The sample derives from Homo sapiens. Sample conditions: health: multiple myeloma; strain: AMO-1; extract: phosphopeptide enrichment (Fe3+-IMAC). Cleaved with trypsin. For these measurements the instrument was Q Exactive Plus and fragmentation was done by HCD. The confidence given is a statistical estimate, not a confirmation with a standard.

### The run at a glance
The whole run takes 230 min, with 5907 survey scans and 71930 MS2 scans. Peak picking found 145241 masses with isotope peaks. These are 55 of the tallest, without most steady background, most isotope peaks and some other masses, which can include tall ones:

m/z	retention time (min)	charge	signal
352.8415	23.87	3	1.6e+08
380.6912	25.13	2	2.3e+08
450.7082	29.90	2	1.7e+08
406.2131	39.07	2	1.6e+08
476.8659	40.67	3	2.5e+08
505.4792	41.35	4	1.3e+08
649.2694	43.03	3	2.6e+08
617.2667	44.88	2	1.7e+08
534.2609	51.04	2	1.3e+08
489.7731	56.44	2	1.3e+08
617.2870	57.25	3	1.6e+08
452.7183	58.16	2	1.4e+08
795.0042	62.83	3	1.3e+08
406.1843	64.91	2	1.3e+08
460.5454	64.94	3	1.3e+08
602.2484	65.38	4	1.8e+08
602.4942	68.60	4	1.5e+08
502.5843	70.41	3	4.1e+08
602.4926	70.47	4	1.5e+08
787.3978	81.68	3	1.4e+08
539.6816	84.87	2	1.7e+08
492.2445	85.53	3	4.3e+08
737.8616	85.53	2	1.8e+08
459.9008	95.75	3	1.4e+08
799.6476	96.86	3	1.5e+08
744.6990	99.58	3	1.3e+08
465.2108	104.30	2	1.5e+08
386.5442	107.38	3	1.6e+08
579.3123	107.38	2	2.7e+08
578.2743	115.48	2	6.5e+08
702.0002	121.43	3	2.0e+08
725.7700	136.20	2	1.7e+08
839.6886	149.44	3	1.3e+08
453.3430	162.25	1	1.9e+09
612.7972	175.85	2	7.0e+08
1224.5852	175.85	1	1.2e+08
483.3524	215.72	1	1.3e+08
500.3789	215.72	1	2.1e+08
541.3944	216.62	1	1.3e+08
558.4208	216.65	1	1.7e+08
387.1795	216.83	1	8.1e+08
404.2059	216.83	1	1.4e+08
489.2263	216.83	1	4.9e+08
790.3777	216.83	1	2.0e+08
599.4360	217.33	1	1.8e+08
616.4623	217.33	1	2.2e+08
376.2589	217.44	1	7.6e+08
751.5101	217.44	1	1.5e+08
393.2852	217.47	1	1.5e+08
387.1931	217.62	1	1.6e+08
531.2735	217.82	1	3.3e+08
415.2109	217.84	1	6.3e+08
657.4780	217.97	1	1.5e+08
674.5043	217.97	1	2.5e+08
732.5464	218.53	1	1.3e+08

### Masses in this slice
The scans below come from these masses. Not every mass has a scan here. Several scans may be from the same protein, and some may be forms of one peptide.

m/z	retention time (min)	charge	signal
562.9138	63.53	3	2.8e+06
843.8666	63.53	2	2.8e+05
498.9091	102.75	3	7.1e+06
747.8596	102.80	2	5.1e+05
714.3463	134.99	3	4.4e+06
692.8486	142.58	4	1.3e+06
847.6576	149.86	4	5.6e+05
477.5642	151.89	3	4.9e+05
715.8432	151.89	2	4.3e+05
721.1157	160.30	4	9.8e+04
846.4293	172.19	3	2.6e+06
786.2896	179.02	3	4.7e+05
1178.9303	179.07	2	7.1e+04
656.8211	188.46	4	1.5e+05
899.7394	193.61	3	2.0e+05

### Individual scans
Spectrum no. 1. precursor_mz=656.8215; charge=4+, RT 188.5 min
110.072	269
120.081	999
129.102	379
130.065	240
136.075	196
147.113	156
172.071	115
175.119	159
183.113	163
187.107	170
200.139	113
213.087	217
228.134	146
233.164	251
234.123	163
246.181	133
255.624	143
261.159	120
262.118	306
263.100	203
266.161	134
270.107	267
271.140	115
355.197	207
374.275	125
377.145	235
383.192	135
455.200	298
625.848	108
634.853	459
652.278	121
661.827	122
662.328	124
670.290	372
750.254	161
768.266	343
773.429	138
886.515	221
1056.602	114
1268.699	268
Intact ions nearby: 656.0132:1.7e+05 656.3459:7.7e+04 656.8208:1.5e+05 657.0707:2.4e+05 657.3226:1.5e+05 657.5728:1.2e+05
Peptide candidates:
1) RGGS[+79.9663]DTNLNFDVPDGILDFHKVK 0.85
2) anything else 0.15
From: Transmembrane and coiled-coil domain protein 3 (TMCC3, Q9ULS5)
Labelled peaks:
110.072	269	Imm-H
120.081	999	Imm-F
129.102	379	y1-H2O
130.065	240	n/a
136.075	196	n/a
147.113	156	y1
172.071	115	n/a
175.119	159	n/a
183.113	163	n/a
187.107	170	n/a
200.139	113	int(NL-CO)
213.087	217	int(PD)
228.134	146	int(NL)
233.164	251	n/a
234.123	163	int(NF-CO)
246.181	133	y2
255.624	143	n/a
261.159	120	n/a
262.118	306	int(NF)
263.100	203	int(FD)
266.161	134	int(HK)
270.107	267	int(PDG)
271.140	115	n/a
355.197	207	n/a
374.275	125	y3
377.145	235	int(NFD)
383.192	135	int(PDGI)
455.200	298	b5-H3PO4
625.848	108	y11-H2O²⁺
634.853	459	y11²⁺
652.278	121	n/a
661.827	122	n/a
662.328	124	n/a
670.290	372	b7-H3PO4
750.254	161	b7-H2O
768.266	343	b7
773.429	138	y6
886.515	221	y7
1056.602	114	n/a
1268.699	268	y11

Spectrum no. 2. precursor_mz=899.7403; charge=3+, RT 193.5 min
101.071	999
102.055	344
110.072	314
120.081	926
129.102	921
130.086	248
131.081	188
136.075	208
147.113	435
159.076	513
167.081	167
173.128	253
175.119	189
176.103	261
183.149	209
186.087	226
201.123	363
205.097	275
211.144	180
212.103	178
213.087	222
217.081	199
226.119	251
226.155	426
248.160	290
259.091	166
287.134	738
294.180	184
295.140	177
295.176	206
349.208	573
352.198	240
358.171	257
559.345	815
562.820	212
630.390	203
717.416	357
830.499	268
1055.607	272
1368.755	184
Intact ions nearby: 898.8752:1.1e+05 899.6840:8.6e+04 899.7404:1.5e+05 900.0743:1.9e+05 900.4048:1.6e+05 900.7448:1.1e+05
Peptide candidates:
1) TGQAGSLS[+79.9663]GS[+79.9663]PKPFS[+79.9663]PQLSAPITTK 0.40
2) TGQAGS[+79.9663]LSGS[+79.9663]PKPFS[+79.9663]PQLSAPITTK 0.35
3) TGQAGS[+79.9663]LS[+79.9663]GSPKPFS[+79.9663]PQLSAPITTK 0.15
Same sequence; the site is what is uncertain.
From: MYND-type zinc finger-containing chromatin reader ZMYND8 (ZMYND8, Q9ULU4)
Labelled peaks (first sequence):
101.071	999	Imm-Q
102.055	344	n/a
110.072	314	n/a
120.081	926	Imm-F
129.102	921	y1-H2O
130.086	248	y1-NH3
131.081	188	a2
136.075	208	n/a
147.113	435	y1
159.076	513	b2
167.081	167	n/a
173.128	253	int(SL-CO)
175.119	189	n/a
176.103	261	n/a
183.149	209	int(PI-CO)
186.087	226	int(GQ)
201.123	363	int(SL)
205.097	275	n/a
211.144	180	int(PI)
212.103	178	n/a
213.087	222	n/a
217.081	199	n/a
226.119	251	int(PQ)
226.155	426	int(PK)
248.160	290	y2
259.091	166	n/a
287.134	738	b3
294.180	184	n/a
295.140	177	n/a
295.176	206	n/a
349.208	573	y3
352.198	240	n/a
358.171	257	b4
559.345	815	y5
562.820	212	y11-H3PO4²⁺
630.390	203	n/a
717.416	357	y7
830.499	268	y8
1055.607	272	y10
1368.755	184	y13-H3PO4

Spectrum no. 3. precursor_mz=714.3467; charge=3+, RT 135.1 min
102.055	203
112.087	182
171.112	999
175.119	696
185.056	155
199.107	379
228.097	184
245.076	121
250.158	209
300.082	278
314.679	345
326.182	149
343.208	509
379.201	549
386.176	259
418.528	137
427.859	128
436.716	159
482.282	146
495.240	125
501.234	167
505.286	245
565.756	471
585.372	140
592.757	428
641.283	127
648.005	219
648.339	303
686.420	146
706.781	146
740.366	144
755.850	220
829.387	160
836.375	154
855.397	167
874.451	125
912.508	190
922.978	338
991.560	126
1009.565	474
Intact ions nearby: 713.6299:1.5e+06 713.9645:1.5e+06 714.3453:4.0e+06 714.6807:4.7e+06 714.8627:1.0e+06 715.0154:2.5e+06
Peptide candidates:
1) TPPSTTVGSHS[+79.9663]PPETPVLTR 0.40
2) TPPSTT[+79.9663]VGSHSPPETPVLTR 0.20
3) TPPSTTVGS[+79.9663]HSPPETPVLTR 0.15
4) TPPS[+79.9663]TTVGSHSPPETPVLTR 0.05
5) anything else 0.20
Same sequence; the site is what is uncertain.
From: MYND-type zinc finger-containing chromatin reader ZMYND8 (ZMYND8, Q9ULU4)
Labelled peaks (first sequence):
102.055	203	Imm-E
112.087	182	Imm-R-NH3
171.112	999	a2
175.119	696	y1
185.056	155	n/a
199.107	379	b2
228.097	184	n/a
245.076	121	n/a
250.158	209	n/a
300.082	278	n/a
314.679	345	n/a
326.182	149	n/a
343.208	509	n/a
379.201	549	n/a
386.176	259	n/a
418.528	137	n/a
427.859	128	n/a
436.716	159	n/a
482.282	146	n/a
495.240	125	n/a
501.234	167	n/a
505.286	245	y9²⁺
565.756	471	n/a
585.372	140	y5
592.757	428	n/a
641.283	127	n/a
648.005	219	n/a
648.339	303	n/a
686.420	146	y6
706.781	146	n/a
740.366	144	n/a
755.850	220	n/a
829.387	160	n/a
836.375	154	n/a
855.397	167	n/a
874.451	125	y17-H3PO4²⁺
912.508	190	y8
922.978	338	y18-H3PO4²⁺
991.560	126	y9-H2O
1009.565	474	y9

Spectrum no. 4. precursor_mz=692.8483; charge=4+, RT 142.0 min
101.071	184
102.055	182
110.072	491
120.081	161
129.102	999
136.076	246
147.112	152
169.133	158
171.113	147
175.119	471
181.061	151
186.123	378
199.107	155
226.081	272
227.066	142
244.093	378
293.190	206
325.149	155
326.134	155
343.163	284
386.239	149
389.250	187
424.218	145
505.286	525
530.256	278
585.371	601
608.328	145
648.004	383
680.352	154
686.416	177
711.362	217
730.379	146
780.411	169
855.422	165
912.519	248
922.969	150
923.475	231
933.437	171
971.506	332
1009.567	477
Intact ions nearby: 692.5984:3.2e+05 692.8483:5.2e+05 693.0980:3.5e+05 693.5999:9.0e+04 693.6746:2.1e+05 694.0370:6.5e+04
Peptide candidates:
1) QDVVGKTPPSTTVGSHS[+79.9663]PPETPVLTR via the M+1 peak 0.95
2) QDVVGKTPPSTTVGS[+79.9663]HSPPETPVLTR via the M+1 peak 0.05
Same sequence; the site is what is uncertain.
From: MYND-type zinc finger-containing chromatin reader ZMYND8 (ZMYND8, Q9ULU4)
Labelled peaks (first sequence):
101.071	184	a1
102.055	182	Imm-E
110.072	491	Imm-H
120.081	161	n/a
129.102	999	n/a
136.076	246	n/a
147.112	152	n/a
169.133	158	n/a
171.113	147	int(TP-CO)
175.119	471	y1
181.061	151	n/a
186.123	378	y3-H2O²⁺
199.107	155	int(TP)
226.081	272	b2-H2O
227.066	142	b2-NH3
244.093	378	b2
293.190	206	y5²⁺
325.149	155	b3-H2O
326.134	155	b3-NH3
343.163	284	b3
386.239	149	int(VGKT)
389.250	187	y3
424.218	145	b4-H2O
505.286	525	y9²⁺
530.256	278	n/a
585.371	601	y5
608.328	145	y11-H3PO4²⁺
648.004	383	n/a
680.352	154	y13-H3PO4²⁺
686.416	177	y6
711.362	217	b7-NH3
730.379	146	n/a
780.411	169	y15-H3PO4²⁺
855.422	165	n/a
912.519	248	y8
922.969	150	n/a
923.475	231	n/a
933.437	171	n/a
971.506	332	y19-H3PO4²⁺
1009.567	477	y9

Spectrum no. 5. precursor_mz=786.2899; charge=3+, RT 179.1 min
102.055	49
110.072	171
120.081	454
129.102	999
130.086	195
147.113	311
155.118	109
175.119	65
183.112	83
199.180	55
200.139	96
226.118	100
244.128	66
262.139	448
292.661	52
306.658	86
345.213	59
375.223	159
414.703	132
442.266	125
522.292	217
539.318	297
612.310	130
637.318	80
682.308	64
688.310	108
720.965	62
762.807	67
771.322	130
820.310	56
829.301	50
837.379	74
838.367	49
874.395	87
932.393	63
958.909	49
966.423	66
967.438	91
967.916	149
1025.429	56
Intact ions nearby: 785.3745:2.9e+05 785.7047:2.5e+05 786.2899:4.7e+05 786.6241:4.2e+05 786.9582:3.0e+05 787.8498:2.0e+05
Peptide candidates:
1) KATSSHFS[+79.9663]AS[+79.9663]EES[+79.9663]MDFLDK 0.95
From: MYND-type zinc finger-containing chromatin reader ZMYND8 (ZMYND8, Q9ULU4)
Labelled peaks:
102.055	49	Imm-E
110.072	171	Imm-H
120.081	454	Imm-F
129.102	999	y1-H2O
130.086	195	y1-NH3
147.113	311	y1
155.118	109	n/a
175.119	65	n/a
183.112	83	b2-NH3
199.180	55	n/a
200.139	96	b2
226.118	100	n/a
244.128	66	y2-H2O
262.139	448	y2
292.661	52	n/a
306.658	86	b6²⁺
345.213	59	n/a
375.223	159	y3
414.703	132	b8-H3PO4²⁺
442.266	125	n/a
522.292	217	y4
539.318	297	n/a
612.310	130	b6
637.318	80	y5
682.308	64	n/a
688.310	108	n/a
720.965	62	n/a
762.807	67	n/a
771.322	130	n/a
820.310	56	n/a
829.301	50	n/a
837.379	74	y7-H3PO4
838.367	49	n/a
874.395	87	n/a
932.393	63	n/a
958.909	49	n/a
966.423	66	y8-H3PO4
967.438	91	n/a
967.916	149	n/a
1025.429	56	n/a

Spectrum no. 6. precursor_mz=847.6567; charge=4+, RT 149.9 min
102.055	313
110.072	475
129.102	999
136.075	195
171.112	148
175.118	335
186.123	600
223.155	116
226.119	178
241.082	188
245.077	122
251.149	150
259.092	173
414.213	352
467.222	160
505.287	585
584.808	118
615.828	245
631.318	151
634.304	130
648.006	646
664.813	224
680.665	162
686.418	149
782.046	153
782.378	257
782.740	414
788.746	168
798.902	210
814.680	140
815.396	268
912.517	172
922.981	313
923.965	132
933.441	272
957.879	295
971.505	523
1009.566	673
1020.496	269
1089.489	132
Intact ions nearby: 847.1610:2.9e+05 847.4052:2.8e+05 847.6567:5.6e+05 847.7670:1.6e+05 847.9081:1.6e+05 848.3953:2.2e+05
Peptide candidates:
1) EPS[+79.9663]PKQDVVGKTPPSTTVGSHS[+79.9663]PPETPVLTR via the M+2 peak 0.15
2) EPSPKQDVVGKT[+79.9663]PPSTTVGSHS[+79.9663]PPETPVLTR via the M+2 peak 0.10
3) EPS[+79.9663]PKQDVVGKTPPSTT[+79.9663]VGSHSPPETPVLTR via the M+2 peak 0.05
4) EPS[+79.9663]PKQDVVGKTPPS[+79.9663]TTVGSHSPPETPVLTR via the M+2 peak 0.05
5) anything else 0.65
Same sequence; the site is what is uncertain.
From: MYND-type zinc finger-containing chromatin reader ZMYND8 (ZMYND8, Q9ULU4), if the peptide is right
Labelled peaks (first sequence):
102.055	313	a1
110.072	475	Imm-H
129.102	999	n/a
136.075	195	n/a
171.112	148	n/a
175.118	335	y1
186.123	600	y3-H2O²⁺
223.155	116	n/a
226.119	178	n/a
241.082	188	n/a
245.077	122	n/a
251.149	150	n/a
259.092	173	n/a
414.213	352	n/a
467.222	160	n/a
505.287	585	y9²⁺
584.808	118	n/a
615.828	245	n/a
631.318	151	n/a
634.304	130	n/a
648.006	646	n/a
664.813	224	b12-H2O²⁺
680.665	162	y19³⁺
686.418	149	y6
782.046	153	n/a
782.378	257	n/a
782.740	414	n/a
788.746	168	n/a
798.902	210	n/a
814.680	140	n/a
815.396	268	n/a
912.517	172	y8
922.981	313	y18-H3PO4²⁺
923.965	132	n/a
933.441	272	n/a
957.879	295	n/a
971.505	523	y19-H3PO4²⁺
1009.566	673	y9
1020.496	269	y19²⁺
1089.489	132	n/a

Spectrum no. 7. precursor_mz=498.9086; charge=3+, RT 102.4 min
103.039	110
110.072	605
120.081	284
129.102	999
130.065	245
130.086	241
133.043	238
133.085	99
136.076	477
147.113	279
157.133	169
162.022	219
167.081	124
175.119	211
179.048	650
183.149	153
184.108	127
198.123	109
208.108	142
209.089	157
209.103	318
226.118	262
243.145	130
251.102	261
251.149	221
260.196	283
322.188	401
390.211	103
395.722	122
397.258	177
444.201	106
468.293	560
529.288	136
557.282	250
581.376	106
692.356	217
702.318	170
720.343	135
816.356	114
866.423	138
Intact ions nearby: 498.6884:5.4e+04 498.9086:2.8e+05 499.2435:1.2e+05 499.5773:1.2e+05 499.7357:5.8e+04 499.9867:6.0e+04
Peptide candidates:
1) NKFGS[+79.9663]ADNIAHLK 0.99
From: Transmembrane and coiled-coil domain protein 3 (TMCC3, Q9ULS5) (or a close relative)
Labelled peaks:
103.039	110	n/a
110.072	605	Imm-H
120.081	284	Imm-F
129.102	999	y1-H2O
130.065	245	n/a
130.086	241	y1-NH3
133.043	238	n/a
133.085	99	n/a
136.076	477	n/a
147.113	279	y1
157.133	169	n/a
162.022	219	n/a
167.081	124	n/a
175.119	211	n/a
179.048	650	n/a
183.149	153	n/a
184.108	127	n/a
198.123	109	n/a
208.108	142	n/a
209.089	157	n/a
209.103	318	n/a
226.118	262	b2-NH3
243.145	130	b2
251.102	261	n/a
251.149	221	n/a
260.196	283	y2
322.188	401	int(IAH)
390.211	103	b3
395.722	122	n/a
397.258	177	y3
444.201	106	n/a
468.293	560	y4
529.288	136	n/a
557.282	250	n/a
581.376	106	y5
692.356	217	n/a
702.318	170	b7-H3PO4
720.343	135	n/a
816.356	114	b8-H3PO4
866.423	138	n/a

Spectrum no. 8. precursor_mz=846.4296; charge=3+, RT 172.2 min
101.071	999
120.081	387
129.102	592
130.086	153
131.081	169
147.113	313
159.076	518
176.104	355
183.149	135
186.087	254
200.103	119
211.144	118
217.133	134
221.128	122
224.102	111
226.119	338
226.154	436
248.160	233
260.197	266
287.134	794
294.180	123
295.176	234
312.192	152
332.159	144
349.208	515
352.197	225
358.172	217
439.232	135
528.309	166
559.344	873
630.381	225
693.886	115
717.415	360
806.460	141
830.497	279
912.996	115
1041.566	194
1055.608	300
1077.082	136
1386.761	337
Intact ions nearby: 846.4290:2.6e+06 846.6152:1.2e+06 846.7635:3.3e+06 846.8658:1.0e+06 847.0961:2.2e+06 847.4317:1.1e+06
Peptide candidates:
1) TGQAGSLSGS[+79.9663]PKPFSPQLSAPITTK 0.60
2) TGQAGSLS[+79.9663]GSPKPFSPQLSAPITTK 0.35
Same sequence; the site is what is uncertain.
From: MYND-type zinc finger-containing chromatin reader ZMYND8 (ZMYND8, Q9ULU4)
Labelled peaks (first sequence):
101.071	999	Imm-Q
120.081	387	Imm-F
129.102	592	y1-H2O
130.086	153	y1-NH3
131.081	169	a2
147.113	313	y1
159.076	518	b2
176.104	355	n/a
183.149	135	int(PI-CO)
186.087	254	int(GQ)
200.103	119	int(QA)
211.144	118	int(PI)
217.133	134	n/a
221.128	122	n/a
224.102	111	n/a
226.119	338	int(PQ)
226.154	436	int(PK)
248.160	233	y2
260.197	266	n/a
287.134	794	b3
294.180	123	int(PIT-H2O)
295.176	234	n/a
312.192	152	int(PIT)
332.159	144	int(PFS)
349.208	515	y3
352.197	225	n/a
358.172	217	b4
439.232	135	n/a
528.309	166	y10²⁺
559.344	873	y5
630.381	225	y6
693.886	115	y13²⁺
717.415	360	y7
806.460	141	y15²⁺
830.497	279	y8
912.996	115	y18-H3PO4²⁺
1041.566	194	y21-H3PO4²⁺
1055.608	300	y10
1077.082	136	y22-H3PO4²⁺
1386.761	337	y13

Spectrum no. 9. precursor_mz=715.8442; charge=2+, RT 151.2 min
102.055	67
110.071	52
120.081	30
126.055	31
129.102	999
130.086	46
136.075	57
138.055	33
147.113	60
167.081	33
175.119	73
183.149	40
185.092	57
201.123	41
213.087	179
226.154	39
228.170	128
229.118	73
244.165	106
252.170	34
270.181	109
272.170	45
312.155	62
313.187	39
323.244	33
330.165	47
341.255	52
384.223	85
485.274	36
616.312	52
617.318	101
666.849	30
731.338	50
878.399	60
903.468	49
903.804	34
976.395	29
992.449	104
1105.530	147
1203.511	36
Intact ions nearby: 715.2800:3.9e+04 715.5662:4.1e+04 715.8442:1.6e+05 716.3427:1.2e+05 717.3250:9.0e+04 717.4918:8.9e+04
Peptide candidates:
1) VKLNFDMTAS[+79.9663]PK 0.95
From: MYND-type zinc finger-containing chromatin reader ZMYND8 (ZMYND8, Q9ULU4)
Labelled peaks:
102.055	67	n/a
110.071	52	n/a
120.081	30	Imm-F
126.055	31	n/a
129.102	999	y1-H2O
130.086	46	y1-NH3
136.075	57	n/a
138.055	33	n/a
147.113	60	y1
167.081	33	n/a
175.119	73	n/a
183.149	40	n/a
185.092	57	n/a
201.123	41	n/a
213.087	179	n/a
226.154	39	y2-H2O
228.170	128	b2
229.118	73	n/a
244.165	106	y2
252.170	34	n/a
270.181	109	n/a
272.170	45	n/a
312.155	62	n/a
313.187	39	y3-H3PO4
323.244	33	b3-H2O
330.165	47	n/a
341.255	52	b3
384.223	85	y4-H3PO4
485.274	36	y5-H3PO4
616.312	52	y6-H3PO4
617.318	101	y11-H3PO4²⁺
666.849	30	precursor-H3PO4²⁺
731.338	50	y7-H3PO4
878.399	60	y8-H3PO4
903.468	49	n/a
903.804	34	n/a
976.395	29	n/a
992.449	104	y9-H3PO4
1105.530	147	y10-H3PO4
1203.511	36	y10

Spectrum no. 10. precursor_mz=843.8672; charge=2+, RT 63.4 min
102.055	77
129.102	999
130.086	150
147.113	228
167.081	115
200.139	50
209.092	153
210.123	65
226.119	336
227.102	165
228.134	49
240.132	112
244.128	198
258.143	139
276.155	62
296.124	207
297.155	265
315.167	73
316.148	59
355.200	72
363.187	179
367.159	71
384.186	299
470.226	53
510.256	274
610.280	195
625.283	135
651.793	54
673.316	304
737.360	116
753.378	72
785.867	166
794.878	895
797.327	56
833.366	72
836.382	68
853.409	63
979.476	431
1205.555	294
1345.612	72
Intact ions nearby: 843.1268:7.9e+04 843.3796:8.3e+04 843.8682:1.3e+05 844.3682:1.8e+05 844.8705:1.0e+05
Peptide candidates:
1) DKAS[+79.9663]PEPEKDFSEK 0.99
From: MYND-type zinc finger-containing chromatin reader ZMYND8 (ZMYND8, Q9ULU4)
Labelled peaks:
102.055	77	Imm-E
129.102	999	y1-H2O
130.086	150	y1-NH3
147.113	228	y1
167.081	115	n/a
200.139	50	int(KA)
209.092	153	n/a
210.123	65	n/a
226.119	336	b2-H2O
227.102	165	b2-NH3
228.134	49	n/a
240.132	112	n/a
244.128	198	b2
258.143	139	y2-H2O
276.155	62	y2
296.124	207	n/a
297.155	265	b3-H2O
315.167	73	b3
316.148	59	n/a
355.200	72	int(PEK)
363.187	179	y3
367.159	71	n/a
384.186	299	b4-H3PO4
470.226	53	int(PEKD)
510.256	274	y4
610.280	195	b6-H3PO4
625.283	135	y5
651.793	54	n/a
673.316	304	y12-H3PO4²⁺
737.360	116	y13-H3PO4²⁺
753.378	72	y6
785.867	166	n/a
794.878	895	precursor-H3PO4²⁺
797.327	56	n/a
833.366	72	n/a
836.382	68	b8-H3PO4
853.409	63	n/a
979.476	431	y8
1205.555	294	y10
1345.612	72	y12-H3PO4

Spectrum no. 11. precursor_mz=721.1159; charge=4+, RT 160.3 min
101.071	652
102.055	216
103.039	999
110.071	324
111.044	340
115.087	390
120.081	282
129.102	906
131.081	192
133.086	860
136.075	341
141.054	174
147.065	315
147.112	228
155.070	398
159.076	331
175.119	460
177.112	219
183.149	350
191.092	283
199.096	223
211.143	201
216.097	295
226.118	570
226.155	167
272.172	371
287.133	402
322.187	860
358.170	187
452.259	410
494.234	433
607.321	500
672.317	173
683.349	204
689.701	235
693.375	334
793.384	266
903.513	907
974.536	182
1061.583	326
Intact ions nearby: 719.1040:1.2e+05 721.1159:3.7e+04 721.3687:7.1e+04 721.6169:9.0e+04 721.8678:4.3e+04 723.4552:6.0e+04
Peptide candidates:
1) TGQAGSLSGS[+79.9663]PKPFSPQLSAPITTKTDK 0.35
2) TGQAGSLSGSPKPFS[+79.9663]PQLSAPITTKTDK 0.25
3) TGQAGSLS[+79.9663]GSPKPFSPQLSAPITTKTDK 0.15
4) TGQAGS[+79.9663]LSGSPKPFSPQLSAPITTKTDK 0.10
Same sequence; the site is what is uncertain.
From: MYND-type zinc finger-containing chromatin reader ZMYND8 (ZMYND8, Q9ULU4)
Labelled peaks (first sequence):
101.071	652	Imm-Q
102.055	216	n/a
103.039	999	n/a
110.071	324	n/a
111.044	340	n/a
115.087	390	n/a
120.081	282	Imm-F
129.102	906	y1-H2O
131.081	192	a2
133.086	860	n/a
136.075	341	n/a
141.054	174	n/a
147.065	315	n/a
147.112	228	y1
155.070	398	n/a
159.076	331	b2
175.119	460	n/a
177.112	219	n/a
183.149	350	n/a
191.092	283	n/a
199.096	223	n/a
211.143	201	n/a
216.097	295	int(AGS)
226.118	570	n/a
226.155	167	n/a
272.172	371	n/a
287.133	402	b3
322.187	860	n/a
358.170	187	b4
452.259	410	y8²⁺
494.234	433	n/a
607.321	500	n/a
672.317	173	n/a
683.349	204	n/a
689.701	235	n/a
693.375	334	y6
793.384	266	n/a
903.513	907	y8
974.536	182	n/a
1061.583	326	y10

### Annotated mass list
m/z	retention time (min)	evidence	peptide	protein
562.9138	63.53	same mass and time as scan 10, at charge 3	DKAS[+79.9663]PEPEKDFSEK	ZMYND8
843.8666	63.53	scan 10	DKAS[+79.9663]PEPEKDFSEK	ZMYND8
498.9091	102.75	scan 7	NKFGS[+79.9663]ADNIAHLK	TMCC3 (or a close relative)
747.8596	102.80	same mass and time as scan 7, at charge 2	NKFGS[+79.9663]ADNIAHLK	TMCC3 (or a close relative)
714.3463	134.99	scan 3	TPPSTTVGSHS[+79.9663]PPETPVLTR (site uncertain)	ZMYND8
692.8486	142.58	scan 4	QDVVGKTPPSTTVGSHS[+79.9663]PPETPVLTR via the M+1 peak (site uncertain)	ZMYND8
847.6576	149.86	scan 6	EPS[+79.9663]PKQDVVGKTPPSTTVGSHS[+79.9663]PPETPVLTR via the M+2 peak (only a guess)	ZMYND8, if the peptide is right
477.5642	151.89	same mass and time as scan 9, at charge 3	VKLNFDMTAS[+79.9663]PK	ZMYND8
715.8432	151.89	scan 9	VKLNFDMTAS[+79.9663]PK	ZMYND8
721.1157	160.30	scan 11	TGQAGSLSGS[+79.9663]PKPFSPQLSAPITTKTDK (site uncertain)	ZMYND8
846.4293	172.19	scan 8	TGQAGSLSGS[+79.9663]PKPFSPQLSAPITTK (site uncertain)	ZMYND8
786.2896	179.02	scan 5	KATSSHFS[+79.9663]AS[+79.9663]EES[+79.9663]MDFLDK	ZMYND8
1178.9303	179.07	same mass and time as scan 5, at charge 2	KATSSHFS[+79.9663]AS[+79.9663]EES[+79.9663]MDFLDK	ZMYND8
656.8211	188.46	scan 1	RGGS[+79.9663]DTNLNFDVPDGILDFHKVK	TMCC3
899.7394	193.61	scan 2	TGQAGSLS[+79.9663]GS[+79.9663]PKPFS[+79.9663]PQLSAPITTK (site uncertain)	ZMYND8

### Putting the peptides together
- Scans 1 and 7: 2 peptides of Transmembrane and coiled-coil domain protein 3 (TMCC3, Q9ULS5). These scans cover residues 43-65 and 212-224 of its 477 residues. 1 of the peptides could also come from a close relative.
- Scans 2, 3, 4, 5, 8, 9, 10 and 11: 7 peptides of MYND-type zinc finger-containing chromatin reader ZMYND8 (ZMYND8, Q9ULU4). These scans cover residues 397-408, 453-471, 481-508, 665-678 and 740-765 of its 1186 residues. Scan 6 may belong here too.